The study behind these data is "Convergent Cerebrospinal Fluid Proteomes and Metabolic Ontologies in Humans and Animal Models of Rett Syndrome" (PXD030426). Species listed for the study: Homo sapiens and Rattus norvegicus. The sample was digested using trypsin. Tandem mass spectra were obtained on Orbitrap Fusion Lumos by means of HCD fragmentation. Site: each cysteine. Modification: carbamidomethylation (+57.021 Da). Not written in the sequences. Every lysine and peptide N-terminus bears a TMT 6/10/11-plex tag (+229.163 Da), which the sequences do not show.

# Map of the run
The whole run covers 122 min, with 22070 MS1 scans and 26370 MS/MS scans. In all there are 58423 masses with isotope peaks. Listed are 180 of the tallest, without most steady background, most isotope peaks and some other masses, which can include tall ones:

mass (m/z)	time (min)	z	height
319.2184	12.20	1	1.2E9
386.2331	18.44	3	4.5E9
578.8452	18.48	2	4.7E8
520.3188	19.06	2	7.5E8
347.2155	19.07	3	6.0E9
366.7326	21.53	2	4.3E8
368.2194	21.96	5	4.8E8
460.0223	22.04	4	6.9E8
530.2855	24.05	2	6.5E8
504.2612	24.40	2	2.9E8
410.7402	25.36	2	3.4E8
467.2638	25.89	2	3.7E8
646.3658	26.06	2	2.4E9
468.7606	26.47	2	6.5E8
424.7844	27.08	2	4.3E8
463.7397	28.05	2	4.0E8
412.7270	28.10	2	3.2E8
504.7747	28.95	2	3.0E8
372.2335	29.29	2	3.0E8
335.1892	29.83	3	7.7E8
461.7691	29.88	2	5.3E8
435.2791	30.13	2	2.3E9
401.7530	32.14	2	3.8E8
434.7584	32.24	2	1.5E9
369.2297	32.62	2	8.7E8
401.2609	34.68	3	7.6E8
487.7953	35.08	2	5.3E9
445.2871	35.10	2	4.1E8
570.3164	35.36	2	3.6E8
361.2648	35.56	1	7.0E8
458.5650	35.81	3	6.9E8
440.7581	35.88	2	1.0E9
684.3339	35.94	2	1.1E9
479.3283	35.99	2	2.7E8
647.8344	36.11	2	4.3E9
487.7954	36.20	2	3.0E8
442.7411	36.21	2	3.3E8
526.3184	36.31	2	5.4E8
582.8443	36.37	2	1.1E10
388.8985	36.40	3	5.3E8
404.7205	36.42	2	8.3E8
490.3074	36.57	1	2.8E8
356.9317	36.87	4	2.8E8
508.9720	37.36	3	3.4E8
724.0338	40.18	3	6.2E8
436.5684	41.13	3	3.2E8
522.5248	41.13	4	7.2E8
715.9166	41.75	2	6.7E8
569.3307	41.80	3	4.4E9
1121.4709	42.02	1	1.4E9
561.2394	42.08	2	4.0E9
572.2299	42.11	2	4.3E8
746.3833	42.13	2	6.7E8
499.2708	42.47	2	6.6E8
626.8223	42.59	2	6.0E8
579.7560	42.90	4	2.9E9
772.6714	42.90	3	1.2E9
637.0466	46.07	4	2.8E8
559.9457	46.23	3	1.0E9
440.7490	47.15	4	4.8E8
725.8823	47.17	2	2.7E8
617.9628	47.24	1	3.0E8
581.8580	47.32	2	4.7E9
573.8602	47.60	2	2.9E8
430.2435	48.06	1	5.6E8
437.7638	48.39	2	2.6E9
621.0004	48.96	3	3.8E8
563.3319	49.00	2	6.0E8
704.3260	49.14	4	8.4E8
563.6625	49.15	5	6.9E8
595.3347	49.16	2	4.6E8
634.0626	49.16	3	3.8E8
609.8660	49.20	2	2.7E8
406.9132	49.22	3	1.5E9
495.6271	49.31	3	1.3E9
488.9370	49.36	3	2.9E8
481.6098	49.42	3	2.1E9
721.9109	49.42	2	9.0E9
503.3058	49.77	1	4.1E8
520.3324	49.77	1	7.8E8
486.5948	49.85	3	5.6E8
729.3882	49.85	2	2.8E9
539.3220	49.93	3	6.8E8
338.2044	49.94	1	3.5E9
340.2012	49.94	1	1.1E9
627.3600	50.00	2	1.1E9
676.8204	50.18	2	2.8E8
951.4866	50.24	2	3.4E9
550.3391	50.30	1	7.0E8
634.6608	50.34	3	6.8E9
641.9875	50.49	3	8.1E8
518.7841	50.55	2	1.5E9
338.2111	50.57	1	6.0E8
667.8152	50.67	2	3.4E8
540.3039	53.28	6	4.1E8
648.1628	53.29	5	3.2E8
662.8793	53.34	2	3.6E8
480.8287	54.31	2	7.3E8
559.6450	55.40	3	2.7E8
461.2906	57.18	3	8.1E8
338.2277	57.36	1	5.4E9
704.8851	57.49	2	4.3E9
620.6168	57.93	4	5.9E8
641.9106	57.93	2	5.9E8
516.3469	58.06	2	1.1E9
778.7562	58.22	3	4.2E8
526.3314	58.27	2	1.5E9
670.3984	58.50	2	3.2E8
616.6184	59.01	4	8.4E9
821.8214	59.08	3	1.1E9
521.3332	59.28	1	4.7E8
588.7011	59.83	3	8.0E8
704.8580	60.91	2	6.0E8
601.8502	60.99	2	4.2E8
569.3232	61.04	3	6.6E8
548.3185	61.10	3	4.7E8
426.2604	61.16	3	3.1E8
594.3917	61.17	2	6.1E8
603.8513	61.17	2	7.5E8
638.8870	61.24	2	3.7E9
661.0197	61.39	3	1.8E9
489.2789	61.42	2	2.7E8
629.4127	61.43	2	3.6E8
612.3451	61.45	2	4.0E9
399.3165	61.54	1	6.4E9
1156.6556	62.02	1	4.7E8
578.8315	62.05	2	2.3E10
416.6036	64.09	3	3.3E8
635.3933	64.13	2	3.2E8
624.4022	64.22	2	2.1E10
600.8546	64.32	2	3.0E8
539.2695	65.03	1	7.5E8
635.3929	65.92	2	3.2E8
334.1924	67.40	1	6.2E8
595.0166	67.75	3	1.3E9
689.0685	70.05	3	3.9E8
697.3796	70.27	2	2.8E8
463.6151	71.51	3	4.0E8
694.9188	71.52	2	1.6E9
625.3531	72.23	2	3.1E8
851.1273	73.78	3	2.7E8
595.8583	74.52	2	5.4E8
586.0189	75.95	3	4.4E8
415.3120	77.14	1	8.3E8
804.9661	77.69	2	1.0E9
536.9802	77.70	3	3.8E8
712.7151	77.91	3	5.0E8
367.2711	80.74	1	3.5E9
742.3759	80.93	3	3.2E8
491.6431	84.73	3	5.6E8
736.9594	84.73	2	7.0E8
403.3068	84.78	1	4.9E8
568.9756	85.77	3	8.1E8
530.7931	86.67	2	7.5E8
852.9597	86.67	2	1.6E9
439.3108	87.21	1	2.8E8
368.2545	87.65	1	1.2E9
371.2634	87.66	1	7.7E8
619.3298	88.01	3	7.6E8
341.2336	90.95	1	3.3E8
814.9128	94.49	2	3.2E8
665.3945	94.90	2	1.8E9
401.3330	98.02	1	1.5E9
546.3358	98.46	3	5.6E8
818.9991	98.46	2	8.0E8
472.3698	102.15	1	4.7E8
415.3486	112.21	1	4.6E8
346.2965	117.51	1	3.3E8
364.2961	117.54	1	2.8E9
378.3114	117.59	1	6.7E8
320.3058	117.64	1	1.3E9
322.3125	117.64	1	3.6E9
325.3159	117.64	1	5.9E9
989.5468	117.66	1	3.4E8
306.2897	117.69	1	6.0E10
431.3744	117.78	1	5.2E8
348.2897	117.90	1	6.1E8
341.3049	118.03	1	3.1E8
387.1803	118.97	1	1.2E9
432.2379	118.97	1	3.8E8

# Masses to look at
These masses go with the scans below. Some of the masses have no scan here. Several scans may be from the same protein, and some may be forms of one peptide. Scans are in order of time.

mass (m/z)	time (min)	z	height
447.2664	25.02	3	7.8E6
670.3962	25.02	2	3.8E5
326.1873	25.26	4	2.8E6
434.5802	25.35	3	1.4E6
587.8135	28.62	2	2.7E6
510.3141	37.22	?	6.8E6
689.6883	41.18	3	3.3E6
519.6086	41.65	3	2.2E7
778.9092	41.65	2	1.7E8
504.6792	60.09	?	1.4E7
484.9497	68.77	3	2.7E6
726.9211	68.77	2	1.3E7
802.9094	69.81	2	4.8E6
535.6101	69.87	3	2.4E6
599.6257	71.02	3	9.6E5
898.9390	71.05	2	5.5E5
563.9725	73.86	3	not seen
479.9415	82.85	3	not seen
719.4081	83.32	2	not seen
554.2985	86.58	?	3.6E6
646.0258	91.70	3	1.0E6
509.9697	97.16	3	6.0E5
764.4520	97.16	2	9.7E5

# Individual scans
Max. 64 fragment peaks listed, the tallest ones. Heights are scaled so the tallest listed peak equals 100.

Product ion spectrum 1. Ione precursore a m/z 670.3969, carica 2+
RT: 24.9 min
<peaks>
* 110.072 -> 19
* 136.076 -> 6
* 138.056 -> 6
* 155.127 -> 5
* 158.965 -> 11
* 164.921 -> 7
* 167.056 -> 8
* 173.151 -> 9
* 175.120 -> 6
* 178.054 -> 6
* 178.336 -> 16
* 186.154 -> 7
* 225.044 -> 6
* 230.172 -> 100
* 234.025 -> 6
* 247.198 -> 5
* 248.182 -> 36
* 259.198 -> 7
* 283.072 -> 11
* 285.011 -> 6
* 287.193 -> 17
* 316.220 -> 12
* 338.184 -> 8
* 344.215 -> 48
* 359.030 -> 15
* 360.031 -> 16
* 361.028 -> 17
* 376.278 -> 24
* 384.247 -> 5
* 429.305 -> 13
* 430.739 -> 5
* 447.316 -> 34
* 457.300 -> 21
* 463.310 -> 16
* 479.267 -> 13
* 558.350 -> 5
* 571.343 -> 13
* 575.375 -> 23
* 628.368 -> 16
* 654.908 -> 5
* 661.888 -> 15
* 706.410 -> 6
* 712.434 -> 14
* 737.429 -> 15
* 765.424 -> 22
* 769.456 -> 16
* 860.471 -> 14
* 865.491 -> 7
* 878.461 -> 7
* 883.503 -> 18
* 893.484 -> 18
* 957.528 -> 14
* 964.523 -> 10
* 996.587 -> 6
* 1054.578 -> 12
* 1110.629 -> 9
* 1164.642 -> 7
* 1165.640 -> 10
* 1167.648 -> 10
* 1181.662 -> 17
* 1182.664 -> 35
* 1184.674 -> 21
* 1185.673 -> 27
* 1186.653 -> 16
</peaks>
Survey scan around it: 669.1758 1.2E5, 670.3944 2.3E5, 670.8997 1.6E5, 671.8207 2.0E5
Putative peptide: NINGHQAK, 99%
Source protein: Metalloproteinase inhibitor 2 (TIMP2, P16035, Homo sapiens)
Explained peaks: 376.278: y1 | 447.316: y2 | 575.375: y3 | 712.434: y4 | 769.456: y5 | 883.503: y6 | 996.587: y7 | 344.215: b1 | 457.300: b2 | 571.343: b3 | 628.368: b4 | 765.424: b5 | 893.484: b6 | 964.523: b7 | 558.350: y3-NH3 | 316.220: a1 | 429.305: a2 | 737.429: a5 | 865.491: a6 | 661.888: parent-NH3(2+) | 110.072: imm(H) | 230.172: cleaved tag

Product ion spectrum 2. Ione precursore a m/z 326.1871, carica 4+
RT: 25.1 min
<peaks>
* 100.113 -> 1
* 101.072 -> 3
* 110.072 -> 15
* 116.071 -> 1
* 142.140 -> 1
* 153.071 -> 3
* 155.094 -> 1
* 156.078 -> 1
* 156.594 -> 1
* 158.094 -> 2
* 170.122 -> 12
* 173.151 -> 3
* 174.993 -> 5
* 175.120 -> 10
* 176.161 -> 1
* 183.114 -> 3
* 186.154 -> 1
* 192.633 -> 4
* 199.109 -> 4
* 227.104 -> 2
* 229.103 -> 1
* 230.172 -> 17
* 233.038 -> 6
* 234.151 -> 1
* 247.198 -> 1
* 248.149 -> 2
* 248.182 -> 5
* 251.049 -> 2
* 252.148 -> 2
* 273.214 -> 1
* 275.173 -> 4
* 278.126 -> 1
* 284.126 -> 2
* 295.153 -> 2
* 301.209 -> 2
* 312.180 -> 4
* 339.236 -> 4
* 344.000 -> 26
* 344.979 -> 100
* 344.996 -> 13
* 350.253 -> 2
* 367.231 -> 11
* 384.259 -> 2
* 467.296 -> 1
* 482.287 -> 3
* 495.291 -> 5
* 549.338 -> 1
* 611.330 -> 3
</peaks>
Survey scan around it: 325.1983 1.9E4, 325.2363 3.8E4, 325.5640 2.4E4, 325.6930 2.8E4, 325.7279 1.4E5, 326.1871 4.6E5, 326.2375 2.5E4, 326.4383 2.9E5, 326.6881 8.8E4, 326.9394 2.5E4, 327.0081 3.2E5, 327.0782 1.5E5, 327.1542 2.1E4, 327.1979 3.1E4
Putative peptide: HQVPEGLHR, 99%
Source protein: Cadherin-15 (CDH15, P55291, Homo sapiens)
Explained peaks: 175.120: y1 | 312.180: y2 | 156.594: y2(2+) | 482.287: y4 | 611.330: y5 | 367.231: b1 | 495.291: b2 | 248.149: b2(2+) | 158.094: y1-NH3 | 295.153: y2-NH3 | 339.236: a1 | 467.296: a2 | 284.126: int(PEG) | 101.072: imm(Q) | 110.072: imm(H) | 230.172: cleaved tag

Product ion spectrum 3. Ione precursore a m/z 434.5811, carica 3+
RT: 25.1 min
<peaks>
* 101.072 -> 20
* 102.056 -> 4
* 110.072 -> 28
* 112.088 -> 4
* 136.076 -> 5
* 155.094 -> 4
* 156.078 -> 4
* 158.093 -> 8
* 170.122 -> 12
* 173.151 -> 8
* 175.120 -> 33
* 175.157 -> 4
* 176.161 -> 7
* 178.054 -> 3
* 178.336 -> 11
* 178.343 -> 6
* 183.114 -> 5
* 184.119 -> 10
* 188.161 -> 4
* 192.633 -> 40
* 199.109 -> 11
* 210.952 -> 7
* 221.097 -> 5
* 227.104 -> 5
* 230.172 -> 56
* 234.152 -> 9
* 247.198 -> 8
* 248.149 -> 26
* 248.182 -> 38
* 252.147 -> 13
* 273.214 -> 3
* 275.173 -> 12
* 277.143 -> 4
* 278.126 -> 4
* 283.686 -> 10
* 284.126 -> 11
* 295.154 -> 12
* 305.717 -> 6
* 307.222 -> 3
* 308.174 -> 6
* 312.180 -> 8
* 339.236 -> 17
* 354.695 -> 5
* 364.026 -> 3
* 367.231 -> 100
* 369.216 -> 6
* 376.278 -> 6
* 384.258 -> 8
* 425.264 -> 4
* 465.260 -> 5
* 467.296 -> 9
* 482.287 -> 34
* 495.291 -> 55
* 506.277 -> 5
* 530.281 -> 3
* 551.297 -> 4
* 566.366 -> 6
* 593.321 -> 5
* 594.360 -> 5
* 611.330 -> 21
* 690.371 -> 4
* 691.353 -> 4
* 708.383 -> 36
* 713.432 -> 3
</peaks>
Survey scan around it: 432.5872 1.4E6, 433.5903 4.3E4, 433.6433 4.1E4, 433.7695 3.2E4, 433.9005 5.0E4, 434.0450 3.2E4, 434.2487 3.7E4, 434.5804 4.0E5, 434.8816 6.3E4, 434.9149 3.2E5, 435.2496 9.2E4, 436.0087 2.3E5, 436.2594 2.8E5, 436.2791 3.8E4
The same neutral mass as scan 2, at another charge and at about the same time. Recurring here: that scan's b1, b2, b2(2+), y1, y2, y4 and y5.
Putative peptide: HQVPEGLHR, 99%
Source protein: Cadherin-15 (CDH15, P55291, Homo sapiens)
Explained peaks: 175.120: y1 | 312.180: y2 | 425.264: y3 | 482.287: y4 | 611.330: y5 | 708.383: y6 | 354.695: y6(2+) | 367.231: b1 | 184.119: b1(2+) | 495.291: b2 | 248.149: b2(2+) | 594.360: b3 | 158.093: y1-NH3 | 295.154: y2-NH3 | 465.260: y4-NH3 | 593.321: y5-H2O | 690.371: y6-H2O | 691.353: y6-NH3 | 339.236: a1 | 467.296: a2 | 566.366: a3 | 199.109: int(PE-CO) | 227.104: int(PE) | 284.126: int(PEG) | 308.174: int(GLH) | 101.072: imm(Q) | 102.056: imm(E) | 110.072: imm(H) | 112.088: imm(R-NH3) | 230.172: cleaved tag

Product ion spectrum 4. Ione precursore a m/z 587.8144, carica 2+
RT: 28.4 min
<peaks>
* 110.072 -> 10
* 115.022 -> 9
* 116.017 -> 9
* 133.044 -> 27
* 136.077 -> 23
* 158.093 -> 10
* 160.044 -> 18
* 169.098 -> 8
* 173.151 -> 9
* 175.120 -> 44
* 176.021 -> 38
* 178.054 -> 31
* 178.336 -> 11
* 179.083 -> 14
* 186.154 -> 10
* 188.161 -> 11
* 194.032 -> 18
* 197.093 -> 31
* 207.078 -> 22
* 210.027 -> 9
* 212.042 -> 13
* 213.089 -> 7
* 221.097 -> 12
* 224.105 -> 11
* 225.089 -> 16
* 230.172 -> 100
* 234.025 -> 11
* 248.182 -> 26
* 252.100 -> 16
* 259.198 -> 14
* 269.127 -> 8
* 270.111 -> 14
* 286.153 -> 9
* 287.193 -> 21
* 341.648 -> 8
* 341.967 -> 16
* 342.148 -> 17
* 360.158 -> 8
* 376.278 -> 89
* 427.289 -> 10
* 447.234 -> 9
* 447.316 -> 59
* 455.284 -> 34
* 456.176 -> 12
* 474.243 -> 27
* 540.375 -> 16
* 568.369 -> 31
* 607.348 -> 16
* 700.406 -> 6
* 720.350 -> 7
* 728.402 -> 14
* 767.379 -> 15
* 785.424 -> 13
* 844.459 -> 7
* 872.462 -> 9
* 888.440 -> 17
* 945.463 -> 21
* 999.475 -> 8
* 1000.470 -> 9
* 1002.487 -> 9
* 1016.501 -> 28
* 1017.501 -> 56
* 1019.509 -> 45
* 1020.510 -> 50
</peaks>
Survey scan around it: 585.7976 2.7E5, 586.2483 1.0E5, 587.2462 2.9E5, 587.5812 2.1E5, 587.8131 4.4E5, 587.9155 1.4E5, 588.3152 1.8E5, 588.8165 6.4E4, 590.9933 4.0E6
Putative peptide: GPALCGSQR, 99%
Source protein: Latent-transforming growth factor beta-binding protein 4 (LTBP4, Q8N2S1, Homo sapiens)
Explained peaks: 175.120: y1 | 447.234: y4 | 720.350: y6 | 888.440: y8 | 287.193: b1 | 455.284: b3 | 568.369: b4 | 728.402: b5 | 785.424: b6 | 872.462: b7 | 158.093: y1-NH3 | 286.153: y2-NH3 | 259.198: a1 | 427.289: a3 | 540.375: a4 | 700.406: a5 | 844.459: a7 | 133.044: imm(C(cam)) | 230.172: cleaved tag

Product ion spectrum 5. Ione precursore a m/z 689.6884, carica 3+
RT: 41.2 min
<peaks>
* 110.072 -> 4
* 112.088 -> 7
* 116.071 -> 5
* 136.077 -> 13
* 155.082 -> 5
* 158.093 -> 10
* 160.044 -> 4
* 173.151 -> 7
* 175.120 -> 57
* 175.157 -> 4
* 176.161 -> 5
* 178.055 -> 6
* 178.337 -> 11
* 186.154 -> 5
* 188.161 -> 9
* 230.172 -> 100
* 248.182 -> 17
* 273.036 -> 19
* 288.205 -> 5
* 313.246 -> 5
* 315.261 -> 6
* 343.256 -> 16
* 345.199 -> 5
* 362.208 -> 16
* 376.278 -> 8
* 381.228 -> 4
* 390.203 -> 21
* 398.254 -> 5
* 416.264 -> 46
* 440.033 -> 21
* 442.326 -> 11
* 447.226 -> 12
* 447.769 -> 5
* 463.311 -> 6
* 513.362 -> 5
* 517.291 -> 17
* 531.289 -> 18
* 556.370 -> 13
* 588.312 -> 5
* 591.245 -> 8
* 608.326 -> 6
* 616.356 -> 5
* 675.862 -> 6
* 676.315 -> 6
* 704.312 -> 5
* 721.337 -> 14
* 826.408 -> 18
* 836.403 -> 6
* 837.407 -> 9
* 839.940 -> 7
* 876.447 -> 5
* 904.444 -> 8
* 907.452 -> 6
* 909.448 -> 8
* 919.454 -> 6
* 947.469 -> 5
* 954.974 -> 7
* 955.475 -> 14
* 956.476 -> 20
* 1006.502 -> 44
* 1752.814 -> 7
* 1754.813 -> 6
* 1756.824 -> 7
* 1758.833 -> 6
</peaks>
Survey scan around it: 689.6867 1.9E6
Putative peptide: CGPCKPGYTGDQIR, 99%
Source protein: Thrombospondin-4 (THBS4, P35443, Homo sapiens)
Explained peaks: 175.120: y1 | 288.205: y2 | 416.264: y3 | 531.289: y4 | 588.312: y5 | 909.448: y8 | 1006.502: y9 | 390.203: b1 | 447.226: b2 | 704.312: b4 | 608.326: b7(2+) | 826.408: b11(2+) | 158.093: y1-NH3 | 398.254: y3-H2O | 362.208: a1 | 676.315: a4 | 591.245: int(PGYTGD) | 112.088: imm(R-NH3) | 136.077: imm(Y) | 230.172: cleaved tag

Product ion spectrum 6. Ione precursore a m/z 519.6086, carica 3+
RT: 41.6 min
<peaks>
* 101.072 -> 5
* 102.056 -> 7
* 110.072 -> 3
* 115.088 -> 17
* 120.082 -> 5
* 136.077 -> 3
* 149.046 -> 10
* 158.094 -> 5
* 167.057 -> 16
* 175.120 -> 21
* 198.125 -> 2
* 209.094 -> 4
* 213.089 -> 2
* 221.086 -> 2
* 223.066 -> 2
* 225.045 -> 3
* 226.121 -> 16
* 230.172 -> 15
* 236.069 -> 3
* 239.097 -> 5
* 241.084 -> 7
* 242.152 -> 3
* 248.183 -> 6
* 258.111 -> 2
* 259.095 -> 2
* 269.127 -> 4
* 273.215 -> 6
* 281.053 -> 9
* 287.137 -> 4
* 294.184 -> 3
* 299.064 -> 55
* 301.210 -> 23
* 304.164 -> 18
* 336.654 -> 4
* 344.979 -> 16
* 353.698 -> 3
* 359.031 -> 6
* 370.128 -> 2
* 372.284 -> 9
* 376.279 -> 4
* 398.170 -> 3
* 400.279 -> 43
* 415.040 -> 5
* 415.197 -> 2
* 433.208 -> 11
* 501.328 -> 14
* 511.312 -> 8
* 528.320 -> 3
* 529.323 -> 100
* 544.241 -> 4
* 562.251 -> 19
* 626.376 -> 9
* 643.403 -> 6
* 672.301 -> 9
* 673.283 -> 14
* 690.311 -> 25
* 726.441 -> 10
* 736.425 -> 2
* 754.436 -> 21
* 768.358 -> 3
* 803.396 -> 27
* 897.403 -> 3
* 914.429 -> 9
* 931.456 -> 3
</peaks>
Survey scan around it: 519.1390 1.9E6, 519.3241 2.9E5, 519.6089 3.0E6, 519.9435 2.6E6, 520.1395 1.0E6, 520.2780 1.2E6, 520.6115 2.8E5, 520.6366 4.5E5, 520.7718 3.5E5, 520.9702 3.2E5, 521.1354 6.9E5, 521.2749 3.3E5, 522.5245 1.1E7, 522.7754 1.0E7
Putative peptide: AVEPQLQEEER, 99%
Source protein: Phospholipid transfer protein (PLTP, P55058, Homo sapiens)
Explained peaks: 175.120: y1 | 304.164: y2 | 433.208: y3 | 562.251: y4 | 690.311: y5 | 803.396: y6 | 931.456: y7 | 301.210: b1 | 400.279: b2 | 529.323: b3 | 626.376: b4 | 754.436: b5 | 158.094: y1-NH3 | 287.137: y2-NH3 | 415.197: y3-H2O | 544.241: y4-H2O | 672.301: y5-H2O | 673.283: y5-NH3 | 336.654: y5-H2O(2+) | 914.429: y7-NH3 | 511.312: b3-H2O | 736.425: b5-H2O | 273.215: a1 | 372.284: a2 | 501.328: a3 | 726.441: a5 | 198.125: int(PQ-CO) | 226.121: int(PQ) | 241.084: int(EE-H2O) | 242.152: int(QL) | 258.111: int(QE) | 259.095: int(EE) | 101.072: imm(Q) | 102.056: imm(E) | 230.172: cleaved tag

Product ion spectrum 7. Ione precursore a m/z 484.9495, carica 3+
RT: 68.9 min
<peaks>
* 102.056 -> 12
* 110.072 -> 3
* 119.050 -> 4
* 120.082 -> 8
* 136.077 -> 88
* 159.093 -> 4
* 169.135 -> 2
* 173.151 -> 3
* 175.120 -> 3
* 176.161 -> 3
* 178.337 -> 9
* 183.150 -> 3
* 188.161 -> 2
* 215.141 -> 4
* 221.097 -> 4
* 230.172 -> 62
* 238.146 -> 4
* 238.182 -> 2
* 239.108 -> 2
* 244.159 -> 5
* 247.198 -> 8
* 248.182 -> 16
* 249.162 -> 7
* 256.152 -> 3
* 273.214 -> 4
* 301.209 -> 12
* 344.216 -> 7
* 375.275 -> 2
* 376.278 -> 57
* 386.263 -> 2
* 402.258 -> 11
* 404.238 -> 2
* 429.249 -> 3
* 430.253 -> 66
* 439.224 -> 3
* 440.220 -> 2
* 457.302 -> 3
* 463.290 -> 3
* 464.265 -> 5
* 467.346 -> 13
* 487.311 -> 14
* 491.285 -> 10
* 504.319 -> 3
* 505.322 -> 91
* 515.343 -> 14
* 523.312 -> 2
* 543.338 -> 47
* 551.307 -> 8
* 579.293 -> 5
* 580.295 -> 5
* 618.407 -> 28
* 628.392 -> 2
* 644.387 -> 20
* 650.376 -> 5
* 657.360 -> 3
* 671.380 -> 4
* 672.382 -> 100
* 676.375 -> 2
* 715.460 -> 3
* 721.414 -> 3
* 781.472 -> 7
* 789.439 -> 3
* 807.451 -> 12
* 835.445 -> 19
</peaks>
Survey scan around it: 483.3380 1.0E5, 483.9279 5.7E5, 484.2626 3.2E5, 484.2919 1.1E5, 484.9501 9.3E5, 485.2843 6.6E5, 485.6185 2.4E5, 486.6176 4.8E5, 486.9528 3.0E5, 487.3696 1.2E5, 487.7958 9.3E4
Putative peptide: AEIEYLEK, 99%
Source protein: L-selectin (SELL, P14151, Homo sapiens)
Explained peaks: 376.278: y1 | 505.322: y2 | 618.407: y3 | 781.472: y4 | 301.209: b1 | 430.253: b2 | 543.338: b3 | 672.382: b4 | 835.445: b5 | 487.311: y2-H2O | 244.159: y2-H2O(2+) | 273.214: a1 | 402.258: a2 | 515.343: a3 | 644.387: a4 | 807.451: a5 | 102.056: imm(E) | 136.077: imm(Y) | 230.172: cleaved tag

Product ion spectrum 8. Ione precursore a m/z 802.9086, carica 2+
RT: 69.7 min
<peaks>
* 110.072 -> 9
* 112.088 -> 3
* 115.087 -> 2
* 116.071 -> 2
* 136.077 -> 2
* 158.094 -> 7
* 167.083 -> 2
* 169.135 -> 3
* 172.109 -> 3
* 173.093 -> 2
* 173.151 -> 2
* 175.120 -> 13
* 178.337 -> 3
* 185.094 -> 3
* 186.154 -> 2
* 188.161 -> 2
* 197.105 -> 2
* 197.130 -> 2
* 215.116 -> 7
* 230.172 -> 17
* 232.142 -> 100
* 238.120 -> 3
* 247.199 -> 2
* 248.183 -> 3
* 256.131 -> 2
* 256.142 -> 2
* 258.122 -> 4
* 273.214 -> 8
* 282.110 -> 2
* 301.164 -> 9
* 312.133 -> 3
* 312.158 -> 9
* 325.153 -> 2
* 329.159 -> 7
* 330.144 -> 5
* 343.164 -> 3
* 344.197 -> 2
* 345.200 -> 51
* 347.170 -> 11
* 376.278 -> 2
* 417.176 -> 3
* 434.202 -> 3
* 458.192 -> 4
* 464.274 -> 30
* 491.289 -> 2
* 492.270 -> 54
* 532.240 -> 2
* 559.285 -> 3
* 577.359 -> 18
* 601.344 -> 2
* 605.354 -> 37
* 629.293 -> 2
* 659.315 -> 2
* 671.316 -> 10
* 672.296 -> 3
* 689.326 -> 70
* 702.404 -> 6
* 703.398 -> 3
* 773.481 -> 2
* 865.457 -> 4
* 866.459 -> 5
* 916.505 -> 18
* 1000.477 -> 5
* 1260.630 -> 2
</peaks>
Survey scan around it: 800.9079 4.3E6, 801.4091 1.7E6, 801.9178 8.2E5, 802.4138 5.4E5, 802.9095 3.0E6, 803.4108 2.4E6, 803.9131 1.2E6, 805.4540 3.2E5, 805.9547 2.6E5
Putative peptide: DFLPVDPSASN[+0.9840]GR, 99%
Source protein: Receptor-type tyrosine-protein phosphatase S (PTPRS, Q13332, Homo sapiens)
Explained peaks: 175.120: y1 | 232.142: y2 | 347.170: y3 | 434.202: y4 | 689.326: y7 | 1000.477: y10 | 1260.630: y12 | 345.200: b1 | 492.270: b2 | 605.354: b3 | 702.404: b4 | 916.505: b6 | 158.094: y1-NH3 | 215.116: y2-NH3 | 329.159: y3-H2O | 330.144: y3-NH3 | 417.176: y4-NH3 | 671.316: y7-H2O | 672.296: y7-NH3 | 464.274: a2 | 577.359: a3 | 167.083: int(PS-H2O) | 169.135: int(PV-CO) | 185.094: int(PS) | 197.130: int(PV) | 238.120: int(PSA-H2O) | 256.131: int(PSA) | 312.158: int(PVD) | 343.164: int(PSAS) | 458.192: int(PSASN[+0.9840]) | 112.088: imm(R-NH3) | 230.172: cleaved tag

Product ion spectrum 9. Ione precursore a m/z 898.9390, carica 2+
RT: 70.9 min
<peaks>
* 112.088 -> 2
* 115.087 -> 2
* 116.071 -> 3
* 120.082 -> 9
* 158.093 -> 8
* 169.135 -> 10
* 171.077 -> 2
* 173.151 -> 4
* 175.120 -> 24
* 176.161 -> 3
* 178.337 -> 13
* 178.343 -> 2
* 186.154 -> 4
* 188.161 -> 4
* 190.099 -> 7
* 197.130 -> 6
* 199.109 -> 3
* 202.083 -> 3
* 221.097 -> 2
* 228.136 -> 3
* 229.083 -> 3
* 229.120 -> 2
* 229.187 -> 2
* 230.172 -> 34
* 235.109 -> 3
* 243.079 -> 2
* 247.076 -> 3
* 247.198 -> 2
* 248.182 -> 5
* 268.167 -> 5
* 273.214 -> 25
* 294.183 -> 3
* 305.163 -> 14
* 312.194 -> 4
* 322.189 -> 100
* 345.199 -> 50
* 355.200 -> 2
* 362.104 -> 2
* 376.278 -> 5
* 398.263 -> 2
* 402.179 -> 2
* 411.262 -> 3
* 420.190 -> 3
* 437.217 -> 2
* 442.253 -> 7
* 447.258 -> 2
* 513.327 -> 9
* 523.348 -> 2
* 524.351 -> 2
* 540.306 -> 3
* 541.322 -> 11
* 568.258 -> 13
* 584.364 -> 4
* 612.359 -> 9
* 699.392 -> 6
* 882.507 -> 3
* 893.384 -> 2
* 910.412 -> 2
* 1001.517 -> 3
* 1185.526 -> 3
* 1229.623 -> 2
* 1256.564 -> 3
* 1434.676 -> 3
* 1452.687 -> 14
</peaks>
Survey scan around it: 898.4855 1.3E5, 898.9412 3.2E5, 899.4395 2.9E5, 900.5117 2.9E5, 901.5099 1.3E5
Putative peptide: DPVASTSNLDMDFR, 99%
Source protein: Phospholipid transfer protein (PLTP, P55058, Homo sapiens)
Explained peaks: 175.120: y1 | 322.189: y2 | 437.217: y3 | 568.258: y4 | 910.412: y7 | 1185.526: y10 | 1256.564: y11 | 1452.687: y13 | 345.199: b1 | 442.253: b2 | 541.322: b3 | 612.359: b4 | 699.392: b5 | 1001.517: b8 | 1229.623: b10 | 158.093: y1-NH3 | 305.163: y2-NH3 | 420.190: y3-NH3 | 893.384: y7-NH3 | 1434.676: y13-H2O | 513.327: a3 | 584.364: a4 | 169.135: int(PV-CO) | 197.130: int(PV) | 202.083: int(SN) | 228.136: int(NL) | 229.120: int(LD) | 247.076: int(DM) | 268.167: int(PVA) | 355.200: int(PVAS) | 362.104: int(DMD) | 112.088: imm(R-NH3) | 120.082: imm(F) | 230.172: cleaved tag

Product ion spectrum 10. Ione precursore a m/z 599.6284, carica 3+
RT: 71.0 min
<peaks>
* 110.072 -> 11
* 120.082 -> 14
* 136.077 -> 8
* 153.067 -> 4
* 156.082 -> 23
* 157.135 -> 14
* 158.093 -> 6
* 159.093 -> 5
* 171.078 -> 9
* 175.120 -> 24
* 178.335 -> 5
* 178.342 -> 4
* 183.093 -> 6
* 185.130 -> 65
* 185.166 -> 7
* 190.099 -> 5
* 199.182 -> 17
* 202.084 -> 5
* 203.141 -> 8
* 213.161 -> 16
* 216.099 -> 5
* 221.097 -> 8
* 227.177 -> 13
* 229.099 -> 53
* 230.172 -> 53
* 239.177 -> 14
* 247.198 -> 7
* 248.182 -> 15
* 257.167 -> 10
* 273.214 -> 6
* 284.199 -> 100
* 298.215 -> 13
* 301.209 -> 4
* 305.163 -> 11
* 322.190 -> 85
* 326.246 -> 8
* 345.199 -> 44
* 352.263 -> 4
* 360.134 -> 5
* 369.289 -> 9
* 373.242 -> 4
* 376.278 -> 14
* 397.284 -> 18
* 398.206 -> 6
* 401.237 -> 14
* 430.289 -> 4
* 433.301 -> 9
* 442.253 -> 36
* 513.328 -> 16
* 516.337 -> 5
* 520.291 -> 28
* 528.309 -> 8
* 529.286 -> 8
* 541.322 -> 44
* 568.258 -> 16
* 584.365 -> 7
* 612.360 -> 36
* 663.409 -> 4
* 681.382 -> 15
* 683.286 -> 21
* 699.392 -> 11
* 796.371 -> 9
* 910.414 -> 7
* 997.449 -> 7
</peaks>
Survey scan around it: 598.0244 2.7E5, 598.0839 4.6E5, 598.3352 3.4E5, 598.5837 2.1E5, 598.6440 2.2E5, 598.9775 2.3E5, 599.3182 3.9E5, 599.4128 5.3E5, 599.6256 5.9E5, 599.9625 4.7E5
Same neutral mass as scan 9, in a different charge state and at about the same time. Recurring here: that scan's b2, b3, b4, b5, y1, y2, y4 and y7.
Putative peptide: DPVASTSNLDMDFR, 99%
Source protein: Phospholipid transfer protein (PLTP, P55058, Homo sapiens)
Explained peaks: 175.120: y1 | 322.190: y2 | 568.258: y4 | 683.286: y5 | 796.371: y6 | 910.414: y7 | 997.449: y8 | 345.199: b1 | 442.253: b2 | 541.322: b3 | 612.360: b4 | 699.392: b5 | 158.093: y1-NH3 | 305.163: y2-NH3 | 681.382: b5-H2O | 513.328: a3 | 584.365: a4 | 120.082: imm(F) | 230.172: cleaved tag

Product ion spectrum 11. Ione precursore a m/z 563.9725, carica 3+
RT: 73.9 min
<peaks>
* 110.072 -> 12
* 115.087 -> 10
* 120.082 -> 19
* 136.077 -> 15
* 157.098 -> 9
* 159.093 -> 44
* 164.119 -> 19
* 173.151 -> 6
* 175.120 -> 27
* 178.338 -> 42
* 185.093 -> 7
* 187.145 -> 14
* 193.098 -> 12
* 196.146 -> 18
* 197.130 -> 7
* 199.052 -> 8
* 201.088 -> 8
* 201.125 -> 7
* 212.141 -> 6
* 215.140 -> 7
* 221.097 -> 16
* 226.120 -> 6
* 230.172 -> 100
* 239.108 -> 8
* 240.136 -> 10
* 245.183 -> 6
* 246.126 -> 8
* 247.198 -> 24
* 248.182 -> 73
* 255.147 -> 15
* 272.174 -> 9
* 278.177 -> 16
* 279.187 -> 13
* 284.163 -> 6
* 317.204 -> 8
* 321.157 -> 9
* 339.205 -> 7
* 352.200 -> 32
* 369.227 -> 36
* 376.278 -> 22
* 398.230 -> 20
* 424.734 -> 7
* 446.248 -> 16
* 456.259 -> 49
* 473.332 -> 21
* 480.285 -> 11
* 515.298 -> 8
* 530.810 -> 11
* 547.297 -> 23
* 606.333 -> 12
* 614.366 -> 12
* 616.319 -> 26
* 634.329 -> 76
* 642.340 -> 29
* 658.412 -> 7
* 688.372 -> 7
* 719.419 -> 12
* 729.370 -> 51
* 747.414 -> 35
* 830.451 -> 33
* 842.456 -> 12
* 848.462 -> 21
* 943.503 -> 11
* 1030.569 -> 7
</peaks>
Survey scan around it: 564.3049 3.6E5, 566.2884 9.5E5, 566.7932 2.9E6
Putative peptide: SETSITLSWSPPR, 99%
Source protein: Receptor-type tyrosine-protein phosphatase S (PTPRS, Q13332, Homo sapiens)
Explained peaks: 175.120: y1 | 272.174: y2 | 369.227: y3 | 456.259: y4 | 642.340: y5 | 729.370: y6 | 842.456: y7 | 943.503: y8 | 317.204: b1 | 446.248: b2 | 547.297: b3 | 634.329: b4 | 747.414: b5 | 848.462: b6 | 255.147: y2-NH3 | 352.200: y3-NH3 | 616.319: b4-H2O | 830.451: b6-H2O | 1030.569: b8-H2O | 606.333: a4 | 719.419: a5 | 157.098: int(SP-CO) | 185.093: int(SP) | 187.145: int(IT-CO) | 197.130: int(IT-H2O) | 201.125: int(SI) | 215.140: int(IT) | 159.093: imm(W) | 230.172: cleaved tag

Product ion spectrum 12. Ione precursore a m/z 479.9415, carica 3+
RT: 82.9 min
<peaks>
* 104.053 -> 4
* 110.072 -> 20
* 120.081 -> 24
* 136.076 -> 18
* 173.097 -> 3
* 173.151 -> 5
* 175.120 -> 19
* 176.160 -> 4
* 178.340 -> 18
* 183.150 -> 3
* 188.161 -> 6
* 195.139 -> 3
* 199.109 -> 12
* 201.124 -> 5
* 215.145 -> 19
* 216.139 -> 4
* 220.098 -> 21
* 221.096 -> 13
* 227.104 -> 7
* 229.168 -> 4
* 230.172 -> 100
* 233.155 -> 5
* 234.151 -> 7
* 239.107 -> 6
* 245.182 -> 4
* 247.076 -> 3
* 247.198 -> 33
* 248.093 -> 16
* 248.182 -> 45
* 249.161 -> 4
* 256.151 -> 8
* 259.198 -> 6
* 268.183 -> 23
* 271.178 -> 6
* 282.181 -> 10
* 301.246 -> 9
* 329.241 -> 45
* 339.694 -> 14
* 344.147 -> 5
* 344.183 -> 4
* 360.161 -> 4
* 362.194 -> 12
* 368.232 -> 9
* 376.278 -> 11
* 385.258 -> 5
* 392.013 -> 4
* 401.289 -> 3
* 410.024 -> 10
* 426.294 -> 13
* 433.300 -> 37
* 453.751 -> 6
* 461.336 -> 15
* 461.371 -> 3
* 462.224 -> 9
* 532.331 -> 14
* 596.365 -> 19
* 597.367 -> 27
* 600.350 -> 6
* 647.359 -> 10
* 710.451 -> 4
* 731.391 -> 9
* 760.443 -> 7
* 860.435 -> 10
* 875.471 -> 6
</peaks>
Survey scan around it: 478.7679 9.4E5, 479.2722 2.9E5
Putative peptide: VPHDLDMLLR, 99%
Source protein: Phospholipid transfer protein (PLTP, P55058, Homo sapiens)
Explained peaks: 175.120: y1 | 401.289: y3 | 532.331: y4 | 647.359: y5 | 760.443: y6 | 875.471: y7 | 329.241: b1 | 426.294: b2 | 282.181: b3(2+) | 339.694: b4(2+) | 453.751: b6(2+) | 271.178: y2-NH3 | 301.246: a1 | 344.147: int(DLD) | 360.161: int(LDM) | 104.053: imm(M) | 110.072: imm(H) | 230.172: cleaved tag

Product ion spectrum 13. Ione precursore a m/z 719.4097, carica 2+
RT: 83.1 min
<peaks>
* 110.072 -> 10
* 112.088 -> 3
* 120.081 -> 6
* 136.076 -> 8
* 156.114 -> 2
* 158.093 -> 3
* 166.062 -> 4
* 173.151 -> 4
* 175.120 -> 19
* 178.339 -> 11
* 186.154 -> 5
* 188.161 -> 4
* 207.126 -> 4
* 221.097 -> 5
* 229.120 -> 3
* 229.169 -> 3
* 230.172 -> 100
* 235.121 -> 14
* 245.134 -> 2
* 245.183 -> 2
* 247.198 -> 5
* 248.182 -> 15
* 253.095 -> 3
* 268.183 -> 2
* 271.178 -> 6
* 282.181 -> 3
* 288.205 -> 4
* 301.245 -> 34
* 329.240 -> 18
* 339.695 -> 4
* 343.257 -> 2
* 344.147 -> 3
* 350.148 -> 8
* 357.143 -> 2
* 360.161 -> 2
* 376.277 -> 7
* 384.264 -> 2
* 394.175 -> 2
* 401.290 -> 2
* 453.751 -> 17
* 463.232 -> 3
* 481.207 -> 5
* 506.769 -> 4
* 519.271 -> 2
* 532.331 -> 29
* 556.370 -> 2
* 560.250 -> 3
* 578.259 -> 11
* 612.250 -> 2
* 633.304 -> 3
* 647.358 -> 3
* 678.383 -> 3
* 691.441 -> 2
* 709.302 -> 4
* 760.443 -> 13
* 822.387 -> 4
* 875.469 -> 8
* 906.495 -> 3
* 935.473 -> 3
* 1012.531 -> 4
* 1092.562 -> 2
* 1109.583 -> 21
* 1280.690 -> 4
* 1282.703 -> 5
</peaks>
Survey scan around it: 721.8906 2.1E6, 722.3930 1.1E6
The same neutral mass as scan 12, at another charge and at about the same time. Shared peaks include scan 12's b1, b6(2+), y1, y3, y4, y5, y6 and y7.
Putative peptide: VPHDLDMLLR, 99%
Source protein: Phospholipid transfer protein (PLTP, P55058, Homo sapiens)
Explained peaks: 175.120: y1 | 288.205: y2 | 401.290: y3 | 532.331: y4 | 647.358: y5 | 760.443: y6 | 875.469: y7 | 1012.531: y8 | 506.769: y8(2+) | 1109.583: y9 | 329.240: b1 | 678.383: b4 | 906.495: b6 | 453.751: b6(2+) | 519.271: b7(2+) | 158.093: y1-NH3 | 271.178: y2-NH3 | 384.264: y3-NH3 | 1092.562: y9-NH3 | 301.245: a1 | 207.126: int(PH-CO) | 229.120: int(DL) | 235.121: int(PH) | 245.134: int(ML) | 253.095: int(HD) | 344.147: int(DLD) | 350.148: int(PHD) | 360.161: int(LDM) | 463.232: int(PHDL) | 481.207: int(HDLD) | 578.259: int(PHDLD) | 709.302: int(PHDLDM) | 110.072: imm(H) | 112.088: imm(R-NH3) | 230.172: cleaved tag

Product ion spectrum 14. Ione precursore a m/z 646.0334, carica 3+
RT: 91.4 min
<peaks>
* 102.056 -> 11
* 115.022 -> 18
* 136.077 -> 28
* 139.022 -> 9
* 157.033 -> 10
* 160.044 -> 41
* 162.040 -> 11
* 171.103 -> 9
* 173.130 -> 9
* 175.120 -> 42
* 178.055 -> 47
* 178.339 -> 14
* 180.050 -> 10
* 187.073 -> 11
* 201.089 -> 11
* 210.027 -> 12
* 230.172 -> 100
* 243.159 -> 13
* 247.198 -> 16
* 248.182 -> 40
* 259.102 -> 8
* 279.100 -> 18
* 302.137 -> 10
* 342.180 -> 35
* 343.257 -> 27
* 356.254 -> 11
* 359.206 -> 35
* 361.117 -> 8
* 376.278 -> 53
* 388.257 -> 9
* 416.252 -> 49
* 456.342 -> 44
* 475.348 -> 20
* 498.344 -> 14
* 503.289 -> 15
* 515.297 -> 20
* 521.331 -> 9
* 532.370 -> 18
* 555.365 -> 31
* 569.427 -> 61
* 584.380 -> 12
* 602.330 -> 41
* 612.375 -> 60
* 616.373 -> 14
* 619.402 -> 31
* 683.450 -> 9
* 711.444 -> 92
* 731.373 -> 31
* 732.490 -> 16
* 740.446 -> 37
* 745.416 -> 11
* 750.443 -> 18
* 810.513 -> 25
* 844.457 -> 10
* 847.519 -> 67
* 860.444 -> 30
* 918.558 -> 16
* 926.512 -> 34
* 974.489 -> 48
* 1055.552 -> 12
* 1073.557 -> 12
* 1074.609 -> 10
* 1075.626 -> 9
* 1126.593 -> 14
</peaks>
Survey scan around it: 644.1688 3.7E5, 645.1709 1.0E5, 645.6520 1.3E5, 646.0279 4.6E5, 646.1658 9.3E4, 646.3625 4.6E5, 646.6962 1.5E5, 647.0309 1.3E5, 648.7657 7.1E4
Putative peptide: WPVVVAEGEGQGPLIR, 99%
Source protein: Transmembrane protein 132C (TMEM132C, Q8N3T6, Homo sapiens)
Explained peaks: 175.120: y1 | 498.344: y4 | 555.365: y5 | 740.446: y7 | 926.512: y9 | 1055.552: y10 | 1126.593: y11 | 416.252: b1 | 612.375: b3 | 711.444: b4 | 810.513: b5 | 388.257: a1 | 584.380: a3 | 683.450: a4 | 102.056: imm(E) | 230.172: cleaved tag
Probably mixed in: LLIYDASSLESGVPSR (3+), giving 359.206: y3 | 456.342: b2 | 515.297: y5 | 569.427: b3 | 602.330: y6 | 731.373: y7 | 732.490: b4 | 844.457: y8 | 847.519: b5 | 918.558: b6

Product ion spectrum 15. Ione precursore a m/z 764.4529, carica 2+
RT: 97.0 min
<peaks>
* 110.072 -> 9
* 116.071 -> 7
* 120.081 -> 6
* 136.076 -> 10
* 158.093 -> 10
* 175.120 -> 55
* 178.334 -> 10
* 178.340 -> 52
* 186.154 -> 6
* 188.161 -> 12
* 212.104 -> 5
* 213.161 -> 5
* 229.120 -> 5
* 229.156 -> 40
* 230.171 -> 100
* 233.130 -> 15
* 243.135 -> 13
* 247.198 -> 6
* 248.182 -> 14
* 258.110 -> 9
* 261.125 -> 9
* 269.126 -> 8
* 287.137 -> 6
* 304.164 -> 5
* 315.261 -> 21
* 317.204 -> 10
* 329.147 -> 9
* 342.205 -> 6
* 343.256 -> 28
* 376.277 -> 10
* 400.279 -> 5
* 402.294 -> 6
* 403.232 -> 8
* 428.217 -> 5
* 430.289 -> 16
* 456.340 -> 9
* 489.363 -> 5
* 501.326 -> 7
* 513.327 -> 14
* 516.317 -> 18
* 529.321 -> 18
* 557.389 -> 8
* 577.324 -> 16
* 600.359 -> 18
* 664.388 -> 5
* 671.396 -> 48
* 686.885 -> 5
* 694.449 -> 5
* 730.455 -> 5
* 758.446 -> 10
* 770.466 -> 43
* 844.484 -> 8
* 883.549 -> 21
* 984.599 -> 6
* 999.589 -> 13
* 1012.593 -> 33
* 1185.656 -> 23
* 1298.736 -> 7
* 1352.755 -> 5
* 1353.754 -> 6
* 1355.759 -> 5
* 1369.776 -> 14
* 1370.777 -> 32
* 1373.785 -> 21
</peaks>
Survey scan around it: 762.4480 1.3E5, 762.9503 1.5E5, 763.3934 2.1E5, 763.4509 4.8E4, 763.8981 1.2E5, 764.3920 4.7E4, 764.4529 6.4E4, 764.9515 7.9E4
Putative peptide: LGEAAVLEIVER, 99%
Source protein: Acid sphingomyelinase-like phosphodiesterase 3b (SMPDL3B, Q92485, Homo sapiens)
Explained peaks: 175.120: y1 | 304.164: y2 | 403.232: y3 | 516.317: y4 | 758.446: y6 | 999.589: y9 | 1185.656: y11 | 343.256: b1 | 400.279: b2 | 529.321: b3 | 600.359: b4 | 671.396: b5 | 770.466: b6 | 883.549: b7 | 1012.593: b8 | 158.093: y1-NH3 | 287.137: y2-NH3 | 315.261: a1 | 501.326: a3 | 984.599: a8 | 213.161: int(VL) | 229.120: int(VE) | 243.135: int(LE) | 258.110: int(GEA) | 329.147: int(GEAA) | 342.205: int(VLE) | 230.171: cleaved tag

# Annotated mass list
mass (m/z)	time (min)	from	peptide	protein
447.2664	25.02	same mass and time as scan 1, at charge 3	NINGHQAK	TIMP2
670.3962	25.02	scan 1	NINGHQAK	TIMP2
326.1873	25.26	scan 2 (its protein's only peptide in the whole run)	HQVPEGLHR	CDH15 (rests on one peptide)
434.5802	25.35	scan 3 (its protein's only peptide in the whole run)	HQVPEGLHR	CDH15 (rests on one peptide)
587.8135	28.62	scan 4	GPALCGSQR	LTBP4
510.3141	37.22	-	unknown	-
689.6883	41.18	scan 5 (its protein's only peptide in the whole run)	CGPCKPGYTGDQIR	THBS4 (rests on one peptide)
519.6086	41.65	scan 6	AVEPQLQEEER	PLTP
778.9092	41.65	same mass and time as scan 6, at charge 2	AVEPQLQEEER	PLTP
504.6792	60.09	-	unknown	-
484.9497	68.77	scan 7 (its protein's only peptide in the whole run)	AEIEYLEK	SELL (rests on one peptide)
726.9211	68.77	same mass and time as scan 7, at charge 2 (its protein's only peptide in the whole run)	AEIEYLEK	SELL (rests on one peptide)
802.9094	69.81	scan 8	DFLPVDPSASN[+0.9840]GR	PTPRS
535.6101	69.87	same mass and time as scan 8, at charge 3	DFLPVDPSASN[+0.9840]GR	PTPRS
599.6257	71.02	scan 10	DPVASTSNLDMDFR	PLTP
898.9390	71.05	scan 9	DPVASTSNLDMDFR	PLTP
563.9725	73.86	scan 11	SETSITLSWSPPR	PTPRS
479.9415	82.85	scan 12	VPHDLDMLLR	PLTP
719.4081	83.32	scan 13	VPHDLDMLLR	PLTP
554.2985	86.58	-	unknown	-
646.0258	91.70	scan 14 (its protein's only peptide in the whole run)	WPVVVAEGEGQGPLIR	TMEM132C (rests on one peptide)
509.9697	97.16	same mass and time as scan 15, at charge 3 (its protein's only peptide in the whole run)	LGEAAVLEIVER	SMPDL3B (rests on one peptide)
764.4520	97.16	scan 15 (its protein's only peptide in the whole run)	LGEAAVLEIVER	SMPDL3B (rests on one peptide)

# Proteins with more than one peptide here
- Scans 6, 9, 10, 12 and 13: 3 peptides of Phospholipid transfer protein (PLTP, P55058, Homo sapiens). These scans cover residues 222-235, 252-262 and 295-304 of its 493 residues.
- Scans 8 and 11: 2 peptides of Receptor-type tyrosine-protein phosphatase S (PTPRS, Q13332, Homo sapiens). These scans cover residues 171-183 and 537-549 of its 1948 residues.